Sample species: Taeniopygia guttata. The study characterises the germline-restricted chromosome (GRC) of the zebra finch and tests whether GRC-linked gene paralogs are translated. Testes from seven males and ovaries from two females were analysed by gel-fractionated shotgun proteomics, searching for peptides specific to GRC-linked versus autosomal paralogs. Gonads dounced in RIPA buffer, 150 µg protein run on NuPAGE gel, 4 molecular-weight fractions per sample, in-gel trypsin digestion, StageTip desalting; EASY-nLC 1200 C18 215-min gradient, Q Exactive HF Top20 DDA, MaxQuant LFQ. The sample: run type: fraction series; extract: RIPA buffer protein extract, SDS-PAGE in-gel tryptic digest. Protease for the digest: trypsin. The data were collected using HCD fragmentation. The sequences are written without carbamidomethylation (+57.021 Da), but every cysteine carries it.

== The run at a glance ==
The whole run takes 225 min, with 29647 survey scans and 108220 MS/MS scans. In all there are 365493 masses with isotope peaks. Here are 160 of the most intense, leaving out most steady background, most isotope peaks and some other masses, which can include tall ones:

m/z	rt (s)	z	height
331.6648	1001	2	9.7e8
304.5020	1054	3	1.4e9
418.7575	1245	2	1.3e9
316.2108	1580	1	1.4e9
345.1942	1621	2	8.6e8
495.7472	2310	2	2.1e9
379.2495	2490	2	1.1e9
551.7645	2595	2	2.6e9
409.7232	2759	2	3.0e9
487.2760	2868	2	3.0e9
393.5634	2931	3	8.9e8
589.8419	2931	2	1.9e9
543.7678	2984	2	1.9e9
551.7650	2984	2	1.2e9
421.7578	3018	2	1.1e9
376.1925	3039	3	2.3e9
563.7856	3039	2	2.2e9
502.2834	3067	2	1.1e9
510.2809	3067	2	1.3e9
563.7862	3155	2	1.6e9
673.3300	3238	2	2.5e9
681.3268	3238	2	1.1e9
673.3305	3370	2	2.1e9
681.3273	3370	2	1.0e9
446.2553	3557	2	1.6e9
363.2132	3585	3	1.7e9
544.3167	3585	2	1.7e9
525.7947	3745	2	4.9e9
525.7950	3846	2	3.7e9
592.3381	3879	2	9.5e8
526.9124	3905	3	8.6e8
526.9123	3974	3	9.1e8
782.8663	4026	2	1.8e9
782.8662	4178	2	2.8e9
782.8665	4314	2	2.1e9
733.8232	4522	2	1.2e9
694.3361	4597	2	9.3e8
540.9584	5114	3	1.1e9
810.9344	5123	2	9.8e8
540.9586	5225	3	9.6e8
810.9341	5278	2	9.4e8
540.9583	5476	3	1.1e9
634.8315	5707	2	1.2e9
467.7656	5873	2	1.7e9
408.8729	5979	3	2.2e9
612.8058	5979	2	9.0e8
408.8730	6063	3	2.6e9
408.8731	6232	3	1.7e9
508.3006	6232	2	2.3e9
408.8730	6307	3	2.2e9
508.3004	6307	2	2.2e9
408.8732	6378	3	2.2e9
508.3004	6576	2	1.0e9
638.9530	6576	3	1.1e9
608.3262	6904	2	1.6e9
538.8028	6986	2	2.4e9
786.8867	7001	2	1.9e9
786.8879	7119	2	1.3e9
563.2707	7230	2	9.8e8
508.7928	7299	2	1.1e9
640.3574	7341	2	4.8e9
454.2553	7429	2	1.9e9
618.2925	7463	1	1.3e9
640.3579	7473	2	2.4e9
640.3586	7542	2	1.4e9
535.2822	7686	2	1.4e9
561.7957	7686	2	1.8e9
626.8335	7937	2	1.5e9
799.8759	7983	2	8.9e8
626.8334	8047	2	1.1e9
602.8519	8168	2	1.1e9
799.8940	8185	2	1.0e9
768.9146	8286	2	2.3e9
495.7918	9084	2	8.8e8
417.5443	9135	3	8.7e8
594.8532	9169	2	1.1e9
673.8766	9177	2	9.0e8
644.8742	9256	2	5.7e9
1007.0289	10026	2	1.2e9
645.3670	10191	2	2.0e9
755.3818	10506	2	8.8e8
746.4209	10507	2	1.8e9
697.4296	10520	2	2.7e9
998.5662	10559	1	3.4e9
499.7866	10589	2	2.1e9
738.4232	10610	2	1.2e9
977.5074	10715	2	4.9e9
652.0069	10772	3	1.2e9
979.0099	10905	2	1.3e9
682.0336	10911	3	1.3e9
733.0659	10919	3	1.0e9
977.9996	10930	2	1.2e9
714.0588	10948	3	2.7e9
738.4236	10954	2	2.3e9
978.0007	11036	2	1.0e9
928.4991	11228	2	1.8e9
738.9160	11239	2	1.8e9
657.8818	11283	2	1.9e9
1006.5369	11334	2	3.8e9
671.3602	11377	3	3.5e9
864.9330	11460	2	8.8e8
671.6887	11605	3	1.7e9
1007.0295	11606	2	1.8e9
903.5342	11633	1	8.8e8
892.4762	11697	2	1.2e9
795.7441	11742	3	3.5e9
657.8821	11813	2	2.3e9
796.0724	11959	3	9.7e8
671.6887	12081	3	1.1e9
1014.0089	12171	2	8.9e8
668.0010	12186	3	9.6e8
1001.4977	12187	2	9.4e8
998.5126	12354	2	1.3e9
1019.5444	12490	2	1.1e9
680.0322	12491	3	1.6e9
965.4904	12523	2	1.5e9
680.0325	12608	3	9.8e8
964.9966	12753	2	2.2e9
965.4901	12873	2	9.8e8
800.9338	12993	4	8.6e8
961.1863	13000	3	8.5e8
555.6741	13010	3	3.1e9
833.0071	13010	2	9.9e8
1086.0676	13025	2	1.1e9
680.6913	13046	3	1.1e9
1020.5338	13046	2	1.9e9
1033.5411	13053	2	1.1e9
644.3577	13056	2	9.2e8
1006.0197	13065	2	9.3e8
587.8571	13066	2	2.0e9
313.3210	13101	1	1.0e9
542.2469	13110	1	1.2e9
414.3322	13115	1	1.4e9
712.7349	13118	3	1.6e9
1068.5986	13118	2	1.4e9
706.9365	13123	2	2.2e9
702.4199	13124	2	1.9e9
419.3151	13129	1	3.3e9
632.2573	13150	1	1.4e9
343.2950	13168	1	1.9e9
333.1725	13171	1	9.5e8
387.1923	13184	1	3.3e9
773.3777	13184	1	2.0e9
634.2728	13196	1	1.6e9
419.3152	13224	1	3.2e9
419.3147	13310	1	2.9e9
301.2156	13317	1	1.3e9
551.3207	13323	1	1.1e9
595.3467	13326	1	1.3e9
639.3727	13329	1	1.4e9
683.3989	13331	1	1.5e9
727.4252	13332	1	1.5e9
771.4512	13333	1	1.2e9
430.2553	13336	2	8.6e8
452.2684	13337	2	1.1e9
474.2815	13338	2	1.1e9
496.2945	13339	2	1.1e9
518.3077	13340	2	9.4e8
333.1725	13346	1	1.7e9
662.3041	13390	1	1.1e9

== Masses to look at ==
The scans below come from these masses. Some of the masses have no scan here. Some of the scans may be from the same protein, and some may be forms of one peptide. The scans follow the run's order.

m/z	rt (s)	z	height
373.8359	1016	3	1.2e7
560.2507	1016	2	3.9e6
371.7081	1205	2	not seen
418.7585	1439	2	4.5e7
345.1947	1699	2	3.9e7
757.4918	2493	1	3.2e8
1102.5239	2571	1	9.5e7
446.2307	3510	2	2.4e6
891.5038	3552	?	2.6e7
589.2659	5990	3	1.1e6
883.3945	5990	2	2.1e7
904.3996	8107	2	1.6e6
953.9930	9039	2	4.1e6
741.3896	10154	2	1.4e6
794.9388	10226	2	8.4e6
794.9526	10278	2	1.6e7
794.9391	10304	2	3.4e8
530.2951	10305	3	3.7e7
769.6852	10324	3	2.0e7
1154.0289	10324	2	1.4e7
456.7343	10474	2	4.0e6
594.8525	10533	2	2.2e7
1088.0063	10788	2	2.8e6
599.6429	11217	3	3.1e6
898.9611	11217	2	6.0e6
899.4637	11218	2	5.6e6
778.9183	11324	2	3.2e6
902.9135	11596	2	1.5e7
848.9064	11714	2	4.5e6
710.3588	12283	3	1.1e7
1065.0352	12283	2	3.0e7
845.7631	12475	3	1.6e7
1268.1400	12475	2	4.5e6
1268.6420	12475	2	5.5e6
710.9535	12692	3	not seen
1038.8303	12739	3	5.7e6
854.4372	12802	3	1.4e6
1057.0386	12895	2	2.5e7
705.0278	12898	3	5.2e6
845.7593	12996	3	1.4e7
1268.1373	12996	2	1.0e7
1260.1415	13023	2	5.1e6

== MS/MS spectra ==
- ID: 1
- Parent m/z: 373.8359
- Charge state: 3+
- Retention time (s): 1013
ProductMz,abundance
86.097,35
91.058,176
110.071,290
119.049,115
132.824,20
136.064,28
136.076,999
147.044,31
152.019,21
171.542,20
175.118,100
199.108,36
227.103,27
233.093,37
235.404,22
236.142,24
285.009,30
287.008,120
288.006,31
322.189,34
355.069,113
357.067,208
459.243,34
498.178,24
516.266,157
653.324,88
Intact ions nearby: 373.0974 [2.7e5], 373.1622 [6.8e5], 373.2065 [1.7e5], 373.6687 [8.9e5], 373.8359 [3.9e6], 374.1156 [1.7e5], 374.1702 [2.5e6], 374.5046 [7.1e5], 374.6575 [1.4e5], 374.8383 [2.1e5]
Leading candidate: YDSTHGHFR
P(correct): 99%
Fragment matches:
- 175.118: y1
- 322.189: y2
- 459.243: y3
- 516.266: y4
- 653.324: y5
- 110.071: immonium H
- 136.076: immonium Y

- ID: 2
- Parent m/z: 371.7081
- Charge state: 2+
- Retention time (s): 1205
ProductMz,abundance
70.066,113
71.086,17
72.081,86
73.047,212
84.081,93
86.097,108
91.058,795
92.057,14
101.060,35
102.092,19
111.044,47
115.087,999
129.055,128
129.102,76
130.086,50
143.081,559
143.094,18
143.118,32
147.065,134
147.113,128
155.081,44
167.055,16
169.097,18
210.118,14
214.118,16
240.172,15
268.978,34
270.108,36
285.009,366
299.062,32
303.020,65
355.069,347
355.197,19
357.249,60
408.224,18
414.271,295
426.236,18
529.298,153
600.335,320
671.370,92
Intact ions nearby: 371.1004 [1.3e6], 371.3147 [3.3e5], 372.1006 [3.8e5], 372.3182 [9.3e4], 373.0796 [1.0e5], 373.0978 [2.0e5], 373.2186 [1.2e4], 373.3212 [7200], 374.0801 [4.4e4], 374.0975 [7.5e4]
Leading candidate: AAADGPLK
P(correct): 99%
Fragment matches:
- 147.113: y1
- 357.249: y3
- 414.271: y4
- 529.298: y5
- 600.335: y6
- 671.370: y7
- 143.081: b2
- 214.118: b3
- 129.102: y1-18
- 130.086: y1-17
- 115.087: a2
- 155.081: int(GP)
- 270.108: int(DGP)
- 70.066: immonium P
- 84.081: immonium K-17
- 86.097: immonium L/I

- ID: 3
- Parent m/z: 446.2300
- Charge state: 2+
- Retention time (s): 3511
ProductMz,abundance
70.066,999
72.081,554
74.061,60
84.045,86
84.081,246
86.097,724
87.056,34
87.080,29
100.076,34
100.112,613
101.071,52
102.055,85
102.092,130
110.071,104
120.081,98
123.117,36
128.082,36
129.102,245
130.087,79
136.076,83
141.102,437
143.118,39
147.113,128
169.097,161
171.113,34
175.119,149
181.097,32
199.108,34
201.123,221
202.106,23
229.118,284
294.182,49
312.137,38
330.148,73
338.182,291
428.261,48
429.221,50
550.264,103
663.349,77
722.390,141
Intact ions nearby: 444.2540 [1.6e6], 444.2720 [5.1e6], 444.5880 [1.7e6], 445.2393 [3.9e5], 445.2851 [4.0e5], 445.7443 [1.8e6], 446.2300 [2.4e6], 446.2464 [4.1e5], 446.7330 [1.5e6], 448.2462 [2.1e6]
Leading candidate: VELPDYR
P(correct): 40%
Other candidates: other, 60%
Fragment matches:
- 175.119: y1
- 338.182: y2
- 550.264: y4
- 663.349: y5
- 229.118: b2
- 201.123: a2
- 70.066: immonium P
- 72.081: immonium V
- 84.045: immonium E-18
- 86.097: immonium L/I
- 102.055: immonium E
- 136.076: immonium Y

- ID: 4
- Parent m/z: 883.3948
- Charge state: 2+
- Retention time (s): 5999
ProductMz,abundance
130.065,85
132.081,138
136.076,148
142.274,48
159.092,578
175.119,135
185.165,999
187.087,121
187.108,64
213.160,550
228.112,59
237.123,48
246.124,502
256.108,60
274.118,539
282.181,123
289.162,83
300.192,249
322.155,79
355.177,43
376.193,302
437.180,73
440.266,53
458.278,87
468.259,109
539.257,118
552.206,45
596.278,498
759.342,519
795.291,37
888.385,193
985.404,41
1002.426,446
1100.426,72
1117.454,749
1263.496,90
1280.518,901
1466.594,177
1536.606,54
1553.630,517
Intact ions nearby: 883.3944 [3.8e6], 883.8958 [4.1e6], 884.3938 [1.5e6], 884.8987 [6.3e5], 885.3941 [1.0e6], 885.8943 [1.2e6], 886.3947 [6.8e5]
Leading candidate: LVSWYDNEYGYSNR
P(correct): 99%
Fragment matches:
- 175.119: y1
- 289.162: y2
- 376.193: y3
- 539.257: y4
- 596.278: y5
- 759.342: y6
- 888.385: y7
- 1002.426: y8
- 1117.454: y9
- 1280.518: y10
- 1466.594: y11
- 1553.630: y12
- 213.160: b2
- 300.192: b3
- 985.404: y8-17
- 1100.426: y9-17
- 1263.496: y10-17
- 1536.606: y12-17
- 282.181: b3-18
- 468.259: b4-18
- 185.165: a2
- 187.108: int(VS)
- 246.124: int(SW-28)
- 256.108: int(SW-18)
- 274.118: int(SW)
- 437.180: int(SWY)
- 552.206: int(SWYD)
- 136.076: immonium Y
- 159.092: immonium W

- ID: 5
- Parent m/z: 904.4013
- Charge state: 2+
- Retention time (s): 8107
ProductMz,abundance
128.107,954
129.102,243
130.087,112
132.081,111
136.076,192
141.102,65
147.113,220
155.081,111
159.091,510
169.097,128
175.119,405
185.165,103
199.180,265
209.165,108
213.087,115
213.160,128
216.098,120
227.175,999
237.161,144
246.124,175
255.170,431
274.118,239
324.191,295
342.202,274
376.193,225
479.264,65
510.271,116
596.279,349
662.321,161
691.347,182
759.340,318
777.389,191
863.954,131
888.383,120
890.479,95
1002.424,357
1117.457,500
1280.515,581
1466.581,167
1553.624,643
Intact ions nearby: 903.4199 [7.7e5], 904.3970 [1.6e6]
Compared with scan 4, the neutral mass is about 42.01 Da heavier. Shared peaks include that scan's y5, y6, y7, y8, y9, y10, y11 and y12. Moved by the same mass: scan 4's b2 to 255.170, b3 to 342.202.
Leading candidate: [+42.0106]-LVSWYDNEYGYSNR
P(correct): 80%
Other candidates: other, 20%
Fragment matches:
- 175.119: y1
- 376.193: y3
- 596.279: y5
- 759.340: y6
- 888.383: y7
- 1002.424: y8
- 1117.457: y9
- 1280.515: y10
- 1466.581: y11
- 1553.624: y12
- 255.170: b2
- 342.202: b3
- 691.347: b5
- 237.161: b2-18
- 324.191: b3-18
- 510.271: b4-18
- 128.107: a1
- 227.175: a2
- 246.124: int(SW-28)
- 274.118: int(SW)
- 136.076: immonium Y
- 159.091: immonium W

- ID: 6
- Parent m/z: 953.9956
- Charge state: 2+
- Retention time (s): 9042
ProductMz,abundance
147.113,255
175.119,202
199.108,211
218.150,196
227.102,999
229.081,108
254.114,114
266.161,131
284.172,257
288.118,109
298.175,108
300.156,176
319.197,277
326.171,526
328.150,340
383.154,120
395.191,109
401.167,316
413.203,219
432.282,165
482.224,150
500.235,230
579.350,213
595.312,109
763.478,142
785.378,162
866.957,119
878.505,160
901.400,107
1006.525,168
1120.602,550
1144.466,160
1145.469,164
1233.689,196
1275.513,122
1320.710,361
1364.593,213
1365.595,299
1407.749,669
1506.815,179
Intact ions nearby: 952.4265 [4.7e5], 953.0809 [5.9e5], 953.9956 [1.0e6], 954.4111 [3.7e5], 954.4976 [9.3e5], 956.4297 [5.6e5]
Leading candidate: SSPEVSSINQDALFLTAK
P(correct): 99%
Fragment matches:
- 147.113: y1
- 218.150: y2
- 319.197: y3
- 432.282: y4
- 579.350: y5
- 763.478: y7
- 878.505: y8
- 1120.602: y10
- 1233.689: y11
- 1320.710: y12
- 1407.749: y13
- 1506.815: y14
- 866.957: y16^2
- 401.167: b4
- 500.235: b5
- 254.114: b3-18
- 383.154: b4-18
- 482.224: b5-18
- 199.108: int(PE-28)
- 227.102: int(PE)
- 300.156: int(DAL)
- 326.171: int(PEV)
- 413.203: int(SPEV)

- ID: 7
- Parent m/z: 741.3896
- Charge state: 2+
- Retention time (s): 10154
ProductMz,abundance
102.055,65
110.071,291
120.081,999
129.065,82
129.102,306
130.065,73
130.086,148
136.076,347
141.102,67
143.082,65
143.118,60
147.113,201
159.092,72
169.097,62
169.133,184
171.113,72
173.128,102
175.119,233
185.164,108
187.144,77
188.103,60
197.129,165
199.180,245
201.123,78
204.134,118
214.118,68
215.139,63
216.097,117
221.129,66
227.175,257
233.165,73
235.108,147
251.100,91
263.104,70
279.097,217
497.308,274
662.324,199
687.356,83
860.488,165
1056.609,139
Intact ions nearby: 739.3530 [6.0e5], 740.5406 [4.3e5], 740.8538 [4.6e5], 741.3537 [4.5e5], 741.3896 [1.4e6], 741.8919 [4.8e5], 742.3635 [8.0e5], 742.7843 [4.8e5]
Leading candidate: YDFPVSYLPGPVK
P(correct): 90%
Fragment matches:
- 147.113: y1
- 497.308: y5
- 860.488: y8
- 1056.609: y10
- 279.097: b2
- 129.102: y1-18
- 130.086: y1-17
- 251.100: a2
- 169.133: int(PV-28)
- 197.129: int(PV)
- 235.108: int(DF-28)
- 263.104: int(DF)
- 120.081: immonium F
- 136.076: immonium Y

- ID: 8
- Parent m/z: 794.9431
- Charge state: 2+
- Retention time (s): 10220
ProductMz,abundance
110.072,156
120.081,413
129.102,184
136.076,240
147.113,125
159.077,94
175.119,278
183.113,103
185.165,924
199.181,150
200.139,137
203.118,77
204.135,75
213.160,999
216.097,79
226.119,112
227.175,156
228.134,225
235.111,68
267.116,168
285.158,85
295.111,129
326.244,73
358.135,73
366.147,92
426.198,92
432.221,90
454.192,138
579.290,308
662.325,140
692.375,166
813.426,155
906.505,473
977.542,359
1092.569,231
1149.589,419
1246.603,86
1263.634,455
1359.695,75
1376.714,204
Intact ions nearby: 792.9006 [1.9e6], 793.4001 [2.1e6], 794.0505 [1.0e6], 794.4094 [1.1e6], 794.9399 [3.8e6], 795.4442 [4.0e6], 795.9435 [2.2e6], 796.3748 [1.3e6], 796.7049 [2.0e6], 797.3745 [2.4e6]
Leading candidate: LVINGN[+0.9840]AITIFQER
P(correct): 99%
Fragment matches:
- 175.119: y1
- 432.221: y3
- 579.290: y4
- 692.375: y5
- 906.505: y7
- 977.542: y8
- 1092.569: y9
- 1149.589: y10
- 1263.634: y11
- 1376.714: y12
- 213.160: b2
- 326.244: b3
- 1246.603: y11-17
- 1359.695: y12-17
- 185.165: a2
- 200.139: int(IN-28)
- 228.134: int(IN)
- 285.158: int(ING)
- 358.135: int(NGN[+0.9840]A)
- 120.081: immonium F

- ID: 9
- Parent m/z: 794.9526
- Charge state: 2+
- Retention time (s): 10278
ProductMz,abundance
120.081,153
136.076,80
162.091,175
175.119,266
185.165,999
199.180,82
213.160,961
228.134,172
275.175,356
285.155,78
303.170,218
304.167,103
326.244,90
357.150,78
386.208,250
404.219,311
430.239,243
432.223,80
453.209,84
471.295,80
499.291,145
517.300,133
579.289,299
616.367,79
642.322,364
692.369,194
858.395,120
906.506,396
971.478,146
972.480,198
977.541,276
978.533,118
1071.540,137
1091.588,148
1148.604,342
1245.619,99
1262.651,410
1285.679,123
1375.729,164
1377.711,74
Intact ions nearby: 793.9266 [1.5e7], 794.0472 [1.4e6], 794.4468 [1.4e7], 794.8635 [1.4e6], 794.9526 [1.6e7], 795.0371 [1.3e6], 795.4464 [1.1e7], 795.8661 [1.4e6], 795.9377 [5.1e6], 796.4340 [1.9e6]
Leading candidate: LVINGNAITIFQER picked at isotope +1
P(correct): 99%
Fragment matches:
- 175.119: y1
- 432.223: y3
- 579.289: y4
- 692.369: y5
- 906.506: y7
- 977.541: y8
- 1091.588: y9
- 1148.604: y10
- 1262.651: y11
- 1375.729: y12
- 213.160: b2
- 326.244: b3
- 1245.619: y11-17
- 185.165: a2
- 228.134: int(IN)
- 285.155: int(ING)
- 357.150: int(NGNA)
- 120.081: immonium F

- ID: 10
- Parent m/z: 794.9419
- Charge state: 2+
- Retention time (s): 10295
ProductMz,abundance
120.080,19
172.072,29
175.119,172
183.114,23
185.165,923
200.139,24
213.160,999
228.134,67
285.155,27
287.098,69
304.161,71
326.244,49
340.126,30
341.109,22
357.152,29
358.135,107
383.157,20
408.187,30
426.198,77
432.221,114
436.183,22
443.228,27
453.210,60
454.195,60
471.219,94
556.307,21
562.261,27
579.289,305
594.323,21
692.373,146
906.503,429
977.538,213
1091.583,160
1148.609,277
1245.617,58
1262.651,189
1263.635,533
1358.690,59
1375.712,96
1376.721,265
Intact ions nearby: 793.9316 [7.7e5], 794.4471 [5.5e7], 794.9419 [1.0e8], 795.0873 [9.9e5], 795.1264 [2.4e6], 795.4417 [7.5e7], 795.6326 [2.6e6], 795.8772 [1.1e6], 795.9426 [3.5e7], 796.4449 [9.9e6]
Same precursor as scan 8. A modification may sit on another residue here, which would move the fragments between the two sites. Shared peaks include scan 8's y1, y3, y4, y5, y7, y8, y11 and y12.
Leading candidate: LVIN[+0.9840]GNAITIFQER
P(correct): 80%
Other candidates: LVINGNAITIFQER picked at isotope +1, 10%
Fragment matches (best match):
- 175.119: y1
- 304.161: y2
- 432.221: y3
- 579.289: y4
- 692.373: y5
- 906.503: y7
- 977.538: y8
- 1091.583: y9
- 1148.609: y10
- 1263.635: y11
- 1376.721: y12
- 213.160: b2
- 326.244: b3
- 562.261: y4-17
- 1245.617: y11-18
- 594.323: b6-18
- 185.165: a2
- 172.072: int(GN)
- 287.098: int(N[+0.9840]GN)
- 358.135: int(N[+0.9840]GNA)
- 120.080: immonium F

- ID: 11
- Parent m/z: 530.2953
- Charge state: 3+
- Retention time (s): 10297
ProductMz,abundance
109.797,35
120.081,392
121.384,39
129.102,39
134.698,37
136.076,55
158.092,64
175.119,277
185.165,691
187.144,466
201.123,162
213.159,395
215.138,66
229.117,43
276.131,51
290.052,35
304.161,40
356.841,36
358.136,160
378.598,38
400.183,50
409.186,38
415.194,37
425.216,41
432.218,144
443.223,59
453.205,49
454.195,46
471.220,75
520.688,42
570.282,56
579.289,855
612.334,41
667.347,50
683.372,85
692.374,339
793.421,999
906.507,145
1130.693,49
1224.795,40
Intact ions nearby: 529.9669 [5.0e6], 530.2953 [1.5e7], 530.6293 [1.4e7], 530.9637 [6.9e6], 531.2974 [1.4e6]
Same neutral mass as scan 8, in a different charge state. A modification may sit on another residue here, which would move the fragments between the two sites. Recurring here: scan 8's b2, y1, y3, y4, y5 and y7.
Leading candidate: LVIN[+0.9840]GNAITIFQER
P(correct): 75%
Other candidates: LVINGN[+0.9840]AITIFQER, 15%
Fragment matches (best match):
- 175.119: y1
- 304.161: y2
- 432.218: y3
- 579.289: y4
- 692.374: y5
- 793.421: y6
- 906.507: y7
- 213.159: b2
- 612.334: b6
- 683.372: b7
- 158.092: y1-17
- 415.194: y3-17
- 185.165: a2
- 187.144: int(IT-28)
- 201.123: int(IN[+0.9840]-28)
- 215.138: int(IT)
- 229.117: int(IN[+0.9840])
- 358.136: int(N[+0.9840]GNA)
- 400.183: int(IN[+0.9840]GN)
- 120.081: immonium F

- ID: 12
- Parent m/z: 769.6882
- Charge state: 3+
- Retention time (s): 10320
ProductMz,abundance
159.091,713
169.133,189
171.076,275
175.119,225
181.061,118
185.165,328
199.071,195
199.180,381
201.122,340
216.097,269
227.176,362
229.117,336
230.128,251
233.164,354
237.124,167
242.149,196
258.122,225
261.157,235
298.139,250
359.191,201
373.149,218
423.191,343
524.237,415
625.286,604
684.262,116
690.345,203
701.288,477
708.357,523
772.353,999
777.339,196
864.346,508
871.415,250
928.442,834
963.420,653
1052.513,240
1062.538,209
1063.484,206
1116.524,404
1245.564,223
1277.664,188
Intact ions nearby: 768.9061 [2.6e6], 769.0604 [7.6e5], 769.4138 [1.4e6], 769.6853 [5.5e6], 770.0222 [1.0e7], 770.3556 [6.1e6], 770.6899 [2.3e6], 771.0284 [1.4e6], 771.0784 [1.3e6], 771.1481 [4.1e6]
Leading candidate: WADAGAEYVVESTGVFTTM[+15.9949]EK
P(correct): 99%
Fragment matches:
- 423.191: y3
- 524.237: y4
- 625.286: y5
- 772.353: y6
- 871.415: y7
- 928.442: y8
- 1116.524: y10
- 1245.564: y11
- 258.122: b2
- 373.149: b3
- 701.288: b7
- 864.346: b8
- 963.420: b9
- 359.191: y3-64
- 708.357: y6-64
- 230.128: a2
- 201.122: int(VE-28)
- 229.117: int(VE)
- 159.091: immonium W

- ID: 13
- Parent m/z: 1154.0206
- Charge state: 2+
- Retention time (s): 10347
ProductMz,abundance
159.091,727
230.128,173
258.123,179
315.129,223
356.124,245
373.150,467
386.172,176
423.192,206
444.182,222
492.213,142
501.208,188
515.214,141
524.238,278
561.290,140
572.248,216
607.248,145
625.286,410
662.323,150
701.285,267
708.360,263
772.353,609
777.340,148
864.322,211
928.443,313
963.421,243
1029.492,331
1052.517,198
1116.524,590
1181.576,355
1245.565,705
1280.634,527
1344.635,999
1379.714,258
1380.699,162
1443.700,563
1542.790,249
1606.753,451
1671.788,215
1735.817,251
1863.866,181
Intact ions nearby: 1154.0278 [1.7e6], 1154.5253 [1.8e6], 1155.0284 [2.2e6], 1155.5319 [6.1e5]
The same neutral mass as scan 12, at another charge and at about the same time. Recurring here: scan 12's b9, y3, y4, y5, y6, y8, y10 and y11.
Leading candidate: WADAGAEYVVESTGVFTTM[+15.9949]EK
P(correct): 90%
Fragment matches:
- 423.192: y3
- 524.238: y4
- 625.286: y5
- 772.353: y6
- 928.443: y8
- 1029.492: y9
- 1116.524: y10
- 1245.565: y11
- 1344.635: y12
- 1443.700: y13
- 1606.753: y14
- 1735.817: y15
- 1863.866: y17
- 258.123: b2
- 373.150: b3
- 444.182: b4
- 501.208: b5
- 572.248: b6
- 701.285: b7
- 963.421: b9
- 561.290: y5-64
- 708.360: y6-64
- 1052.517: y10-64
- 1280.634: y12-64
- 230.128: a2
- 315.129: int(ADAG)
- 159.091: immonium W

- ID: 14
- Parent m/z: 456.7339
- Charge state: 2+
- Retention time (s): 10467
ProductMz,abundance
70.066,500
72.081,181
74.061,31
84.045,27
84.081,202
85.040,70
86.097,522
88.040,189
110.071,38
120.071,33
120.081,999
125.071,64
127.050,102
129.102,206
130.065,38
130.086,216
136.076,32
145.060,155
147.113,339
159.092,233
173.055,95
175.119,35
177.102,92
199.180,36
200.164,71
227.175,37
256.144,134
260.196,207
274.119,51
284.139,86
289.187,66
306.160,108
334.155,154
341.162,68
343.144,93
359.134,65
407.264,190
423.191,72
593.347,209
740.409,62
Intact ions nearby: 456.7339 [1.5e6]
Leading candidate: DGFWFLK
P(correct): 99%
Fragment matches:
- 147.113: y1
- 260.196: y2
- 407.264: y3
- 593.347: y4
- 740.409: y5
- 173.055: b2
- 129.102: y1-18
- 130.086: y1-17
- 88.040: a1
- 145.060: a2
- 306.160: int(FW-28)
- 334.155: int(FW)
- 84.081: immonium K-17
- 86.097: immonium L/I
- 120.081: immonium F
- 159.092: immonium W

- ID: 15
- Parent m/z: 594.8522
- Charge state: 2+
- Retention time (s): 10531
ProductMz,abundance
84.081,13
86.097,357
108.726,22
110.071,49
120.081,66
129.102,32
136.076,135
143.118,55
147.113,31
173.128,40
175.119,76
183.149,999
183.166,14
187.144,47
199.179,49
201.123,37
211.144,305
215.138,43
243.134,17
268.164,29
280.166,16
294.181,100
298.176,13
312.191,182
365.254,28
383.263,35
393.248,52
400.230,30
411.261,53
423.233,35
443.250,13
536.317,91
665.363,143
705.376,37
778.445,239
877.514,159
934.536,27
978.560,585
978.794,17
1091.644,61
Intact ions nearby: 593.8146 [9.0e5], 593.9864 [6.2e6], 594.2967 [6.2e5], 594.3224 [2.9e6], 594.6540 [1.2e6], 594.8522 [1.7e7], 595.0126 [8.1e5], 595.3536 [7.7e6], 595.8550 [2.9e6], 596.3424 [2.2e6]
Leading candidate: PITVIEIFTR
P(correct): 99%
Fragment matches:
- 175.119: y1
- 423.233: y3
- 536.317: y4
- 665.363: y5
- 778.445: y6
- 877.514: y7
- 978.560: y8
- 1091.644: y9
- 211.144: b2
- 312.191: b3
- 411.261: b4
- 294.181: b3-18
- 393.248: b4-18
- 183.149: a2
- 383.263: a4
- 173.128: int(TV-28)
- 187.144: int(IT-28)
- 201.123: int(TV)
- 215.138: int(IT)
- 243.134: int(IE)
- 443.250: int(TVIE)
- 86.097: immonium L/I
- 120.081: immonium F

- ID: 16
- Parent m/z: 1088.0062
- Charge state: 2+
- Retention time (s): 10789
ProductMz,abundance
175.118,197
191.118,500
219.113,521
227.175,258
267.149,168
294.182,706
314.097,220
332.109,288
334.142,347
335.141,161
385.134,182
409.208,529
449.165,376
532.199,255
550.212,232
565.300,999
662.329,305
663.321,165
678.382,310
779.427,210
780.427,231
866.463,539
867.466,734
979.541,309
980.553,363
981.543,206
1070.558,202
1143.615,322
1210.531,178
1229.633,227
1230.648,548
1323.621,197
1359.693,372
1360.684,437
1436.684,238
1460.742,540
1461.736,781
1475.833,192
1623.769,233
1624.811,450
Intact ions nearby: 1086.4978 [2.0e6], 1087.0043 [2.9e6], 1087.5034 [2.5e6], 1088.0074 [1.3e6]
Leading candidate: unidentified
Some peaks fit a peptide that may have been co-isolated: FADDTYTESYISTIGVDFK [z=2] - b2 219.113, y2 294.182, b3 334.142, y3 409.208, b4 449.165, b5 550.212, y5 565.300, y6 678.382, y7 779.427, y8 866.463, y9 979.541

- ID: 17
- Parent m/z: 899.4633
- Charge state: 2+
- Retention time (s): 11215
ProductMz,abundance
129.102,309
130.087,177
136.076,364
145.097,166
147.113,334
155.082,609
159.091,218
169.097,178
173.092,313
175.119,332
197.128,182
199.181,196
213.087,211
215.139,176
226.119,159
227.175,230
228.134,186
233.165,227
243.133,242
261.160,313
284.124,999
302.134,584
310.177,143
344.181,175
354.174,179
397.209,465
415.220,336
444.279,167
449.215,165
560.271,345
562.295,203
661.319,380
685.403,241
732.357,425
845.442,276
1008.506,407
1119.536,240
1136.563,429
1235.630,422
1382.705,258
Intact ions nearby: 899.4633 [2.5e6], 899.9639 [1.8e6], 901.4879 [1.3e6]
Leading candidate: ATELFVQYLATYSYK picked at isotope +1
P(correct): 99%
Fragment matches:
- 147.113: y1
- 310.177: y2
- 397.209: y3
- 560.271: y4
- 661.319: y5
- 732.357: y6
- 845.442: y7
- 1008.506: y8
- 1136.563: y9
- 1235.630: y10
- 1382.705: y11
- 173.092: b2
- 302.134: b3
- 415.220: b4
- 129.102: y1-18
- 130.087: y1-17
- 1119.536: y9-17
- 155.082: b2-18
- 284.124: b3-18
- 145.097: a2
- 215.139: int(EL-28)
- 228.134: int(VQ)
- 233.165: int(LF-28)
- 243.133: int(EL)
- 261.160: int(LF)
- 344.181: int(TEL)
- 136.076: immonium Y

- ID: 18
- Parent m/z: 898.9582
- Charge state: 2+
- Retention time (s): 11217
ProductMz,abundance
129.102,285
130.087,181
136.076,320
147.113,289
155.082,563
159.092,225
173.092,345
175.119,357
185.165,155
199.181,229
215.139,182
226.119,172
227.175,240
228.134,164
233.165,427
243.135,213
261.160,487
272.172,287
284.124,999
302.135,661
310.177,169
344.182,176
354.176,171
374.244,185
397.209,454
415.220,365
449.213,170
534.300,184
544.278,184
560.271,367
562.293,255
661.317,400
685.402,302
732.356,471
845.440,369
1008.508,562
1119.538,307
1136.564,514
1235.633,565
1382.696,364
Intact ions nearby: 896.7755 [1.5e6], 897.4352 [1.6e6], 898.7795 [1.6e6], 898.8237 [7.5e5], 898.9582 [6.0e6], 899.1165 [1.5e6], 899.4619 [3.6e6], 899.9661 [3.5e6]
Leading candidate: ATELFVQYLATYSYK
P(correct): 99%
Fragment matches:
- 147.113: y1
- 310.177: y2
- 397.209: y3
- 560.271: y4
- 661.317: y5
- 732.356: y6
- 845.440: y7
- 1008.508: y8
- 1136.564: y9
- 1235.633: y10
- 1382.696: y11
- 173.092: b2
- 302.135: b3
- 415.220: b4
- 562.293: b5
- 129.102: y1-18
- 130.087: y1-17
- 1119.538: y9-17
- 155.082: b2-18
- 284.124: b3-18
- 544.278: b5-18
- 215.139: int(EL-28)
- 228.134: int(VQ)
- 233.165: int(LF-28)
- 243.135: int(EL)
- 261.160: int(LF)
- 344.182: int(TEL)
- 136.076: immonium Y

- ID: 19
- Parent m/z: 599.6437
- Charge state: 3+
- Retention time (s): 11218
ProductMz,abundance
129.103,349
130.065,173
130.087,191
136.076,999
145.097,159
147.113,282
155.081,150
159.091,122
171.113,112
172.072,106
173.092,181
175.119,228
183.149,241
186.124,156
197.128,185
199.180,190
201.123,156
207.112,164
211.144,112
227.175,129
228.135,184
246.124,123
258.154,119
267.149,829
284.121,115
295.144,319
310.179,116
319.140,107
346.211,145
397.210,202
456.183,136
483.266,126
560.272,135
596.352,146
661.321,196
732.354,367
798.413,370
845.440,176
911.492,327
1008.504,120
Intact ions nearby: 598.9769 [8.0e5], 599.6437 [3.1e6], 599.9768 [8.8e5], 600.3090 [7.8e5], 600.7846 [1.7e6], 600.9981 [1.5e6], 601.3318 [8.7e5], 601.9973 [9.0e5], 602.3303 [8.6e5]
Same neutral mass as scan 18, in a different charge state and at about the same time. Recurring here: that scan's y1, y2, y3, y4, y5, y6, y7 and y8.
Leading candidate: ATELFVQYLATYSYK
P(correct): 99%
Fragment matches:
- 147.113: y1
- 310.179: y2
- 397.210: y3
- 560.272: y4
- 661.321: y5
- 732.354: y6
- 845.440: y7
- 1008.504: y8
- 173.092: b2
- 129.103: y1-18
- 130.087: y1-17
- 155.081: b2-18
- 284.121: b3-18
- 145.097: a2
- 136.076: immonium Y

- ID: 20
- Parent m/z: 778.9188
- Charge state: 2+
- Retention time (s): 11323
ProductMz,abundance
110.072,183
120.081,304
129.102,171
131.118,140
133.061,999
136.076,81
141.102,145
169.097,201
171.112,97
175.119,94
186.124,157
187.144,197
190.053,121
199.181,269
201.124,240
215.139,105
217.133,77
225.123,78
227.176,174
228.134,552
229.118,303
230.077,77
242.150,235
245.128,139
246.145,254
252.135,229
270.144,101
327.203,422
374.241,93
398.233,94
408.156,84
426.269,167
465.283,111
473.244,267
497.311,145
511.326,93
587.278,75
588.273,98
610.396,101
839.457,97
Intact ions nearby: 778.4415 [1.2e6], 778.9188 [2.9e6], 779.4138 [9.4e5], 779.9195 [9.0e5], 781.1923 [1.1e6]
Leading candidate: VQVVAINDPFIDLN
P(correct): 99%
Fragment matches:
- 133.061: y1
- 246.145: y2
- 228.134: b2
- 327.203: b3
- 426.269: b4
- 497.311: b5
- 610.396: b6
- 839.457: b8
- 229.118: y2-17
- 171.112: int(VA)
- 217.133: int(PF-28)
- 230.077: int(ND)
- 245.128: int(PF)
- 120.081: immonium F

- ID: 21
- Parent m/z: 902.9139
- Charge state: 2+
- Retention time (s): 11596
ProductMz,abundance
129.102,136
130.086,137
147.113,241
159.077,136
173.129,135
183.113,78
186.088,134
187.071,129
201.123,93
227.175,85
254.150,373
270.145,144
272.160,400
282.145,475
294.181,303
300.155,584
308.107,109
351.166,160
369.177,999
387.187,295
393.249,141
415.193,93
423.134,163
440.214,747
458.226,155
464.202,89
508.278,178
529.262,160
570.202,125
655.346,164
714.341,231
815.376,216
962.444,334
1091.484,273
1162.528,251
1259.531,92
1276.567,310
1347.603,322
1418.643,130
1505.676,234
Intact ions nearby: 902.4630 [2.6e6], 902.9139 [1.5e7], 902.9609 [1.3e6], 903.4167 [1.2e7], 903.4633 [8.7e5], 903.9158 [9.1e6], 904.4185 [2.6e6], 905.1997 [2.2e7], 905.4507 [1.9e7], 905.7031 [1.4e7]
Leading candidate: [+42.0106]-GSISAANAEFCFDVFK
P(correct): 99%
Fragment matches:
- 147.113: y1
- 294.181: y2
- 393.249: y3
- 508.278: y4
- 655.346: y5
- 815.376: y6
- 962.444: y7
- 1091.484: y8
- 1162.528: y9
- 1276.567: y10
- 1347.603: y11
- 1418.643: y12
- 1505.676: y13
- 187.071: b2
- 300.155: b3
- 387.187: b4
- 458.226: b5
- 529.262: b6
- 714.341: b8
- 129.102: y1-18
- 130.086: y1-17
- 1259.531: y10-17
- 282.145: b3-18
- 369.177: b4-18
- 440.214: b5-18
- 159.077: a2
- 272.160: a3
- 173.129: int(SI-28)
- 183.113: int(SI-18)
- 186.088: int(AN)
- 201.123: int(SI)
- 308.107: int(FC)
- 423.134: int(CFD)
- 570.202: int(FCFD)

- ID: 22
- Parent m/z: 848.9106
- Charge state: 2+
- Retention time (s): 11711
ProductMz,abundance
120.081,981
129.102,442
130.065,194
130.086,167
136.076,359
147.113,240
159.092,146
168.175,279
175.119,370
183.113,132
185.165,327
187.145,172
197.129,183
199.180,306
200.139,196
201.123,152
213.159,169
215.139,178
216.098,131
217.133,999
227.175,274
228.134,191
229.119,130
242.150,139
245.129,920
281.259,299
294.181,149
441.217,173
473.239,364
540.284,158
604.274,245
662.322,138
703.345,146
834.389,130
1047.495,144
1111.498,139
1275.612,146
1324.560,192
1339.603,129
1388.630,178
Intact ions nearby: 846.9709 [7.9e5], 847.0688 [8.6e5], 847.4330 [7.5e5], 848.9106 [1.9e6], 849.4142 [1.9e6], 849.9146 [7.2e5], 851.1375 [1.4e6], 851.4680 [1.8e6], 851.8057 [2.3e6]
Leading candidate: PFIDLNYMVYM[+15.9949]FK
P(correct): 99%
Fragment matches:
- 147.113: y1
- 294.181: y2
- 441.217: y3
- 604.274: y4
- 703.345: y5
- 834.389: y6
- 1111.498: y8
- 1339.603: y10
- 245.129: b2
- 473.239: b4
- 129.102: y1-18
- 130.086: y1-17
- 540.284: y4-64
- 1047.495: y8-64
- 1275.612: y10-64
- 217.133: a2
- 200.139: int(LN-28)
- 201.123: int(ID-28)
- 228.134: int(LN)
- 229.119: int(ID)
- 120.081: immonium F
- 136.076: immonium Y

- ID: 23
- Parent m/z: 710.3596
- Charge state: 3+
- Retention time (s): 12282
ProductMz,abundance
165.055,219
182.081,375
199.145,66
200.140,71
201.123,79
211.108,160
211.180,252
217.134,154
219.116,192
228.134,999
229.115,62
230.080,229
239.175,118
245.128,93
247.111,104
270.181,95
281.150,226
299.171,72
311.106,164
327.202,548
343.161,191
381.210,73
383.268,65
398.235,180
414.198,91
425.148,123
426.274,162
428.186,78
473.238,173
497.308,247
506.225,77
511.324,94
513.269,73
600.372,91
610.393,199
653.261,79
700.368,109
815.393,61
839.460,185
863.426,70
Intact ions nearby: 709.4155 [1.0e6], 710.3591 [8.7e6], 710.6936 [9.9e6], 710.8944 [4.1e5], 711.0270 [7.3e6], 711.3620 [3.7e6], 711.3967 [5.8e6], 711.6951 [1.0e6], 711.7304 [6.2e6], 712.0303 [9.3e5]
Relative to scan 20, this peptide measures about 572.23 Da heavier. The peaks in common include that scan's b2, b3, b4, b5, b6 and b8.
Leading candidate: VQVVAINDPFIDLNYM[+15.9949]VY
P(correct): 98%
Fragment matches:
- 182.081: y1
- 281.150: y2
- 428.186: y3
- 228.134: b2
- 327.202: b3
- 426.274: b4
- 497.308: b5
- 610.393: b6
- 839.460: b8
- 211.108: b2-17
- 200.140: a2
- 199.145: int(VV)
- 217.134: int(PF-28)
- 219.116: int(M[+15.9949]V-28)
- 245.128: int(PF)
- 247.111: int(M[+15.9949]V)
- 270.181: int(VVA)
- 299.171: int(AIN)
- 311.106: int(YM[+15.9949])
- 343.161: int(IND)
- 383.268: int(VVAI)
- 414.198: int(AIND)
- 425.148: int(NYM[+15.9949])
- 473.238: int(DPFI)
- 506.225: int(DLNY)
- 700.368: int(PFIDLN)

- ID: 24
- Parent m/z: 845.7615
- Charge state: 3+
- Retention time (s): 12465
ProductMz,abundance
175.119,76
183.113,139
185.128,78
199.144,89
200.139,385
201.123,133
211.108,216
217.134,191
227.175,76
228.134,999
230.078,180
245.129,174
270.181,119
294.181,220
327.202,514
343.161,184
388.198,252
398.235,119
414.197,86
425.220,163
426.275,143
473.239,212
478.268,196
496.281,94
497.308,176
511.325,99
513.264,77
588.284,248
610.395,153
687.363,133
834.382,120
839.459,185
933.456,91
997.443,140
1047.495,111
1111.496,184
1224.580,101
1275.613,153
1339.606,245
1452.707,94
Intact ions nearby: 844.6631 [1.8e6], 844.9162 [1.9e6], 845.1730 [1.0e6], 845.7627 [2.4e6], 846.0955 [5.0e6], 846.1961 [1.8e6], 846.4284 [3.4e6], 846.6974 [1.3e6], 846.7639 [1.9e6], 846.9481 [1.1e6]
Against scan 23, this peptide measures about 406.21 Da heavier. Recurring here: scan 23's b2, b3, b4, b5, b6 and b8. Moved by the same mass: that scan's y1 to 588.284 (y4 here), y2 to 687.363 (y5 here), y3 to 834.382 (y6 here).
Leading candidate: VQVVAINDPFIDLNYM[+15.9949]VYMFK
P(correct): 99%
Fragment matches:
- 294.181: y2
- 425.220: y3
- 588.284: y4
- 687.363: y5
- 834.382: y6
- 997.443: y7
- 1111.496: y8
- 1224.580: y9
- 1339.606: y10
- 1452.707: y11
- 228.134: b2
- 327.202: b3
- 426.275: b4
- 497.308: b5
- 610.395: b6
- 839.459: b8
- 933.456: y7-64
- 1047.495: y8-64
- 1275.613: y10-64
- 211.108: b2-17
- 200.139: a2
- 185.128: int(AI)
- 199.144: int(VV)
- 217.134: int(PF-28)
- 230.078: int(ND)
- 245.129: int(PF)
- 270.181: int(VVA)
- 343.161: int(IND)
- 414.197: int(AIND)
- 473.239: int(DPFI)

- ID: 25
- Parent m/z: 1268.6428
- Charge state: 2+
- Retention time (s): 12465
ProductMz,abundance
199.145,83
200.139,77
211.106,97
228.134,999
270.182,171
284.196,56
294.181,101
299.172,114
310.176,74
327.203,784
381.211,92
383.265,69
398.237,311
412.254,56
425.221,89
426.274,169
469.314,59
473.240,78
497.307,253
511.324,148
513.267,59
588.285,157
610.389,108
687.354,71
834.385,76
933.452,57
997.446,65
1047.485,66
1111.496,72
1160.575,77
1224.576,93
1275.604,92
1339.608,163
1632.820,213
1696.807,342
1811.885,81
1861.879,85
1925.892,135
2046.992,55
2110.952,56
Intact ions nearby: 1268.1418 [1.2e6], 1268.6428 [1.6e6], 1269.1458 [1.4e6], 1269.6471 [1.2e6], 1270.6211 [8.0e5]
Leading candidate: VQVVAINDPFIDLNYM[+15.9949]VYMFK picked at isotope +1
P(correct): 99%
Fragment matches:
- 294.181: y2
- 425.221: y3
- 588.285: y4
- 687.354: y5
- 834.385: y6
- 997.446: y7
- 1111.496: y8
- 1224.576: y9
- 1339.608: y10
- 1696.807: y13
- 1925.892: y15
- 228.134: b2
- 327.203: b3
- 426.274: b4
- 497.307: b5
- 610.389: b6
- 933.452: y7-64
- 1160.575: y9-64
- 1275.604: y10-64
- 1632.820: y13-64
- 1861.879: y15-64
- 211.106: b2-17
- 310.176: b3-17
- 200.139: a2
- 469.314: a5
- 199.145: int(VV)
- 270.182: int(VVA)
- 284.196: int(VAI)
- 299.172: int(AIN)
- 383.265: int(VVAI)
- 398.237: int(QVVA)
- 473.240: int(DPFI)

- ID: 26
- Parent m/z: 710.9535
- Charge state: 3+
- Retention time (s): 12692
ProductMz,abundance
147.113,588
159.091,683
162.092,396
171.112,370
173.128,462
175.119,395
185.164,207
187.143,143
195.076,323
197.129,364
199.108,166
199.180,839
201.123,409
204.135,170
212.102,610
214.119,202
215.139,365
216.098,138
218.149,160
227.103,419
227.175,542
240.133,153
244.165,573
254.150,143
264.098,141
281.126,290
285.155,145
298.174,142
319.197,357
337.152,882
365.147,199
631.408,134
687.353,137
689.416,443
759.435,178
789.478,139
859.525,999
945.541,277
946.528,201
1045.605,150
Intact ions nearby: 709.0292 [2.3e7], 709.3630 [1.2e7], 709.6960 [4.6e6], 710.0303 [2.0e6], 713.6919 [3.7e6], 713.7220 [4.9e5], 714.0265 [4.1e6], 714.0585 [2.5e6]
Leading candidate: unidentified

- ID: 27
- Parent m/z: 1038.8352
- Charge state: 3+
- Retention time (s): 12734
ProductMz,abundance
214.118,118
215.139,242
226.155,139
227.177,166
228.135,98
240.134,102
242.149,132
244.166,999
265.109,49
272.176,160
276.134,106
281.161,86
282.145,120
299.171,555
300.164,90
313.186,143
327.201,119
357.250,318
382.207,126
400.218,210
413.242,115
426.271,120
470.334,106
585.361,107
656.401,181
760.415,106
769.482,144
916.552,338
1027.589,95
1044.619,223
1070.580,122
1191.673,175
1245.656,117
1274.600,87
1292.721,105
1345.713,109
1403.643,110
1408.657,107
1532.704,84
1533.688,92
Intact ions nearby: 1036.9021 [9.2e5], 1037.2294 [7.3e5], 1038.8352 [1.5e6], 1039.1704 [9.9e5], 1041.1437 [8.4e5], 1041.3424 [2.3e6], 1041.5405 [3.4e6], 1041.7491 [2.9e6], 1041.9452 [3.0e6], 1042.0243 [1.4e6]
Leading candidate: NALTYSDLSHTAEECETFQFLADILPK picked at isotope +1
P(correct): 99%
Fragment matches:
- 244.166: y2
- 357.250: y3
- 470.334: y4
- 585.361: y5
- 656.401: y6
- 769.482: y7
- 916.552: y8
- 1044.619: y9
- 1191.673: y10
- 1292.721: y11
- 299.171: b3
- 400.218: b4
- 1274.600: b12
- 1403.643: b13
- 226.155: y2-18
- 1027.589: y9-17
- 281.161: b3-18
- 282.145: b3-17
- 382.207: b4-18
- 215.139: int(LT)
- 227.177: int(IL)
- 276.134: int(FQ)
- 413.242: int(LADI)

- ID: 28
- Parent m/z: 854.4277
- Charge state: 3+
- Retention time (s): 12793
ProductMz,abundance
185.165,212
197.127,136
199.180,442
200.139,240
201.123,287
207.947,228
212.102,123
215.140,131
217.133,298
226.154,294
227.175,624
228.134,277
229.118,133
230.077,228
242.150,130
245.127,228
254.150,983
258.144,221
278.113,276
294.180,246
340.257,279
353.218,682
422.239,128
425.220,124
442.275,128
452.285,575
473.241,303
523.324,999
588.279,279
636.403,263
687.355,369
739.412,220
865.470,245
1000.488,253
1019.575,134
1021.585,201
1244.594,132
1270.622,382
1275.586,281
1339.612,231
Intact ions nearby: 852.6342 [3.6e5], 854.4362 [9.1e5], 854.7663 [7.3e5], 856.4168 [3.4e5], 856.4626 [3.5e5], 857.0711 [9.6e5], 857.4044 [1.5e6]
Relative to scan 24, this peptide measures about 26.00 Da heavier. Shared peaks include scan 24's y2, y3, y4, y5 and y10. Moved by the same mass: scan 24's b4 to 452.285, b6 to 636.403, b8 to 865.470.
Leading candidate: [+26.0157]-VQVVAINDPFIDLNYM[+15.9949]VYMFK
P(correct): 90%
Fragment matches:
- 294.180: y2
- 425.220: y3
- 588.279: y4
- 687.355: y5
- 1339.612: y10
- 254.150: b2
- 353.218: b3
- 452.285: b4
- 523.324: b5
- 636.403: b6
- 865.470: b8
- 226.154: a2
- 200.139: int(QV-28)
- 201.123: int(ID-28)
- 217.133: int(PF-28)
- 228.134: int(QV)
- 229.118: int(ID)
- 230.077: int(ND)
- 245.127: int(PF)
- 278.113: int(NY)
- 473.241: int(DPFI)

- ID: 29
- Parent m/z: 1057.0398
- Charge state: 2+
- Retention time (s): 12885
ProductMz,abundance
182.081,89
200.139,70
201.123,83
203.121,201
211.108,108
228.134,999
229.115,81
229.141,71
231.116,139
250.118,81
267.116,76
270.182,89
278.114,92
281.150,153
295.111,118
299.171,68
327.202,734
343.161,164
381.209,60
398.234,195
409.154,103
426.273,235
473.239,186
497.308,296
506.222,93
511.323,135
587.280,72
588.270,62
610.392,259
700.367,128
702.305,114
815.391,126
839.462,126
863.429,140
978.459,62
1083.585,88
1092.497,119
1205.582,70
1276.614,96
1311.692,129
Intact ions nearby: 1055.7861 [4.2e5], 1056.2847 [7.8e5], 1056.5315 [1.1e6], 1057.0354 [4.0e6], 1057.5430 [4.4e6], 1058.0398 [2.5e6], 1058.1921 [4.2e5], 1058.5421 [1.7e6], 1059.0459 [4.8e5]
Against scan 23, the neutral mass is about 15.99 Da lighter. The peaks in common include that scan's b2, b3, b4, b5, b6, b8, y1 and y2.
Leading candidate: VQVVAINDPFIDLNYMVY
P(correct): 99%
Fragment matches:
- 182.081: y1
- 281.150: y2
- 228.134: b2
- 327.202: b3
- 426.273: b4
- 497.308: b5
- 610.392: b6
- 839.462: b8
- 1083.585: b10
- 1311.692: b12
- 211.108: b2-17
- 200.139: a2
- 203.121: int(MV-28)
- 231.116: int(MV)
- 250.118: int(NY-28)
- 267.116: int(YM-28)
- 270.182: int(VVA)
- 278.114: int(NY)
- 295.111: int(YM)
- 299.171: int(AIN)
- 343.161: int(IND)
- 409.154: int(NYM)
- 473.239: int(DPFI)
- 506.222: int(DLNY)
- 700.367: int(PFIDLN)

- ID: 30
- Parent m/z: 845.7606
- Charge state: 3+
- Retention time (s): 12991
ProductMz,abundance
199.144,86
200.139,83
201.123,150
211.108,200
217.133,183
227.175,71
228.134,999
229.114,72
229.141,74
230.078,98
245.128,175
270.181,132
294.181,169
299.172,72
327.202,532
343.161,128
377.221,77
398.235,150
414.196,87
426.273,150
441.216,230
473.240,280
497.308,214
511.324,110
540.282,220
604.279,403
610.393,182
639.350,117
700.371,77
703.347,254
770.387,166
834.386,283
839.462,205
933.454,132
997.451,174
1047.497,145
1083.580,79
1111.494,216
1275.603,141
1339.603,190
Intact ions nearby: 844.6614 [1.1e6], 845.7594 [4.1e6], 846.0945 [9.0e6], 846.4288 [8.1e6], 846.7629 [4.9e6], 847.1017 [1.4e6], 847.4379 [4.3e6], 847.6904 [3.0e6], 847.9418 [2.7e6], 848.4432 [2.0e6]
Same precursor as scan 24, but 9 min later. A modification may sit on another residue here, which would move the fragments between the two sites. Recurring here: that scan's b5, b6, b8, y2, y6, y7, y8 and y10.
Leading candidate: VQVVAINDPFIDLNYMVYM[+15.9949]FK
P(correct): 99%
Fragment matches:
- 294.181: y2
- 441.216: y3
- 604.279: y4
- 703.347: y5
- 834.386: y6
- 997.451: y7
- 1111.494: y8
- 1339.603: y10
- 228.134: b2
- 327.202: b3
- 426.273: b4
- 497.308: b5
- 610.393: b6
- 839.462: b8
- 1083.580: b10
- 377.221: y3-64
- 540.282: y4-64
- 639.350: y5-64
- 770.387: y6-64
- 933.454: y7-64
- 1047.497: y8-64
- 1275.603: y10-64
- 211.108: b2-17
- 200.139: a2
- 199.144: int(VV)
- 217.133: int(PF-28)
- 230.078: int(ND)
- 245.128: int(PF)
- 270.181: int(VVA)
- 299.172: int(AIN)
- 343.161: int(IND)
- 414.196: int(AIND)
- 473.240: int(DPFI)

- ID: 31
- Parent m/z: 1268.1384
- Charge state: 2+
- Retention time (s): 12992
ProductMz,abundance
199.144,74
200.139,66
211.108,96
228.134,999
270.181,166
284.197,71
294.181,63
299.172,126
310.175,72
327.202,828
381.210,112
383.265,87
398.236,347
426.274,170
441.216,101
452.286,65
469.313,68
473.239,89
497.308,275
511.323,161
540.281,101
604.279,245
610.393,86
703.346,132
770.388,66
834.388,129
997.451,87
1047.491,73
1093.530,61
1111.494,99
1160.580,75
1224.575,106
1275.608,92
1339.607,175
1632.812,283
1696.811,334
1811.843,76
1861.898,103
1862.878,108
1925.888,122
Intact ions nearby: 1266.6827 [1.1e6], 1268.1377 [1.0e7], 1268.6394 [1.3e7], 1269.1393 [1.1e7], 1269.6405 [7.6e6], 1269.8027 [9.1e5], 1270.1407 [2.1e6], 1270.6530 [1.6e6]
Same neutral mass as scan 24, in a different charge state, but 9 min later. A modification may sit on another residue here, which would move the fragments between the two sites. Recurring here: that scan's b5, b6, y2, y6, y7, y8, y9 and y10.
Leading candidate: VQVVAINDPFIDLNYMVYM[+15.9949]FK
P(correct): 99%
Fragment matches:
- 294.181: y2
- 441.216: y3
- 604.279: y4
- 703.346: y5
- 834.388: y6
- 997.451: y7
- 1111.494: y8
- 1224.575: y9
- 1339.607: y10
- 1696.811: y13
- 1811.843: y14
- 1925.888: y15
- 228.134: b2
- 327.202: b3
- 426.274: b4
- 497.308: b5
- 610.393: b6
- 540.281: y4-64
- 770.388: y6-64
- 1047.491: y8-64
- 1160.580: y9-64
- 1275.608: y10-64
- 1632.812: y13-64
- 211.108: b2-17
- 310.175: b3-17
- 200.139: a2
- 469.313: a5
- 199.144: int(VV)
- 270.181: int(VVA)
- 284.197: int(VAI)
- 299.172: int(AIN)
- 383.265: int(VVAI)
- 398.236: int(QVVA)
- 473.239: int(DPFI)

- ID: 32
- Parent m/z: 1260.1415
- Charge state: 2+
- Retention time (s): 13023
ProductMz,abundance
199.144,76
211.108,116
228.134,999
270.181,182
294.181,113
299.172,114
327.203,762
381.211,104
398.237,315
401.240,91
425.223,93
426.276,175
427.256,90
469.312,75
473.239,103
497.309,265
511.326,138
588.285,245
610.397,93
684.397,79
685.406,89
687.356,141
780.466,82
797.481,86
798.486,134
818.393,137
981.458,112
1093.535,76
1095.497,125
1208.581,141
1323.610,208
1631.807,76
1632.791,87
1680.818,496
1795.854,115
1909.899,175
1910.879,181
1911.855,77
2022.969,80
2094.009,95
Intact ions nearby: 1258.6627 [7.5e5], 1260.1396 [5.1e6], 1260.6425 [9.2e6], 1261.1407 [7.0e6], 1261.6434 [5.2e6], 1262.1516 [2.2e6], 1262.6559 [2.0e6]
Relative to scan 30, the neutral mass is about 15.99 Da lighter. Shared peaks include scan 30's b2, b3, b4, b5, b6 and y2. Shifted by that mass: that scan's y3 to 425.223, y4 to 588.285, y5 to 687.356, y6 to 818.393, y7 to 981.458.
Leading candidate: VQVVAINDPFIDLNYMVYMFK
P(correct): 99%
Fragment matches:
- 294.181: y2
- 425.223: y3
- 588.285: y4
- 687.356: y5
- 818.393: y6
- 981.458: y7
- 1095.497: y8
- 1208.581: y9
- 1323.610: y10
- 1680.818: y13
- 1795.854: y14
- 1909.899: y15
- 2022.969: y16
- 2094.009: y17
- 228.134: b2
- 327.203: b3
- 426.276: b4
- 497.309: b5
- 610.397: b6
- 211.108: b2-17
- 469.312: a5
- 199.144: int(VV)
- 270.181: int(VVA)
- 299.172: int(AIN)
- 398.237: int(QVVA)
- 473.239: int(DPFI)

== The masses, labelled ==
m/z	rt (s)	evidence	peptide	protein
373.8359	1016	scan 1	YDSTHGHFR	GAPDH
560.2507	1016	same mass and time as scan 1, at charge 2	YDSTHGHFR	GAPDH
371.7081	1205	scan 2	AAADGPLK	GAPDH
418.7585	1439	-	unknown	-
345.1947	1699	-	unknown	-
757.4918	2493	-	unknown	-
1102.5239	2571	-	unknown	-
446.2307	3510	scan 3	VELPDYR (only a guess)	NADH dehydrogenase [ubiquinone] 1 beta subcomplex subunit 3 (B5FYH1), if the peptide is right
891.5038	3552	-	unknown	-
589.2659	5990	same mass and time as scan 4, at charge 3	LVSWYDNEYGYSNR	GAPDH
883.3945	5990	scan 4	LVSWYDNEYGYSNR	GAPDH
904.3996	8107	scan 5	[+42.0106]-LVSWYDNEYGYSNR (uncertain)	GAPDH, if the peptide is right
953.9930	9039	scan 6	SSPEVSSINQDALFLTAK	CHRAC1
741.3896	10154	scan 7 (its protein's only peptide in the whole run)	YDFPVSYLPGPVK	SMPD4 (rests on one peptide)
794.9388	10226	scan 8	LVINGN[+0.9840]AITIFQER	GAPDH
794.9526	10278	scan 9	LVINGNAITIFQER picked at isotope +1	GAPDH
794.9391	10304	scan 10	LVIN[+0.9840]GNAITIFQER (uncertain)	GAPDH
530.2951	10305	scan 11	LVIN[+0.9840]GNAITIFQER (uncertain)	GAPDH
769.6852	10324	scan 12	WADAGAEYVVESTGVFTTM[+15.9949]EK	GAPDH
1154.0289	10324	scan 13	WADAGAEYVVESTGVFTTM[+15.9949]EK	GAPDH
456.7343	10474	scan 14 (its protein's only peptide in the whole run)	DGFWFLK	DLGAP4 (rests on one peptide)
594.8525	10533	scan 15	PITVIEIFTR	NADH dehydrogenase [ubiquinone] 1 beta subcomplex subunit 3 (B5FYH1)
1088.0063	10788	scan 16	unknown	-
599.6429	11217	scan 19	ATELFVQYLATYSYK	CHRAC1
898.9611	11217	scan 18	ATELFVQYLATYSYK	CHRAC1
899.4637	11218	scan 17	ATELFVQYLATYSYK picked at isotope +1	CHRAC1
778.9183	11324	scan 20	VQVVAINDPFIDLN	GAPDH
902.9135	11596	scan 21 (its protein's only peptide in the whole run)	[+42.0106]-GSISAANAEFCFDVFK	Serpin domain-containing protein (A0A674HRF4) (rests on one peptide)
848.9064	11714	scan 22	PFIDLNYMVYM[+15.9949]FK	GAPDH
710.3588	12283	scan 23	VQVVAINDPFIDLNYM[+15.9949]VY	GAPDH
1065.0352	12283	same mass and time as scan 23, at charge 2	VQVVAINDPFIDLNYM[+15.9949]VY	GAPDH
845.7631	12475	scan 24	VQVVAINDPFIDLNYM[+15.9949]VYMFK	GAPDH
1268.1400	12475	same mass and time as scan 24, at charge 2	VQVVAINDPFIDLNYM[+15.9949]VYMFK	GAPDH
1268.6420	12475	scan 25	VQVVAINDPFIDLNYM[+15.9949]VYMFK picked at isotope +1	GAPDH
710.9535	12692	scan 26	unknown	-
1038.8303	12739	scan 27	NALTYSDLSHTAEECETFQFLADILPK picked at isotope +1	CHRAC1
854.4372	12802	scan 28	[+26.0157]-VQVVAINDPFIDLNYM[+15.9949]VYMFK	GAPDH
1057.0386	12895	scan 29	VQVVAINDPFIDLNYMVY	GAPDH
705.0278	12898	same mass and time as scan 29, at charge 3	VQVVAINDPFIDLNYMVY	GAPDH
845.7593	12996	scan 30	VQVVAINDPFIDLNYMVYM[+15.9949]FK	GAPDH
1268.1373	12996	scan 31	VQVVAINDPFIDLNYMVYM[+15.9949]FK	GAPDH
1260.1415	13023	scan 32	VQVVAINDPFIDLNYMVYMFK	GAPDH

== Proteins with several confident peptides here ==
- Scans 1, 2, 4, 8, 9, 10, 11, 12, 13, 20, 22, 23, 24, 25, 28, 29, 30, 31 and 32: 9 peptides of Glyceraldehyde-3-phosphate dehydrogenase (GAPDH, H0ZSY4). These scans cover residues 220-249, 259-272, 279-299, 456-463 and 502-515 of its 527 residues. Scan 5 may belong here too.
- Scans 6, 17, 18, 19 and 27: 3 peptides of Chromatin accessibility complex protein 1 (CHRAC1, H0ZQY0). These scans cover residues 27-59 and 67-93 of its 136 residues.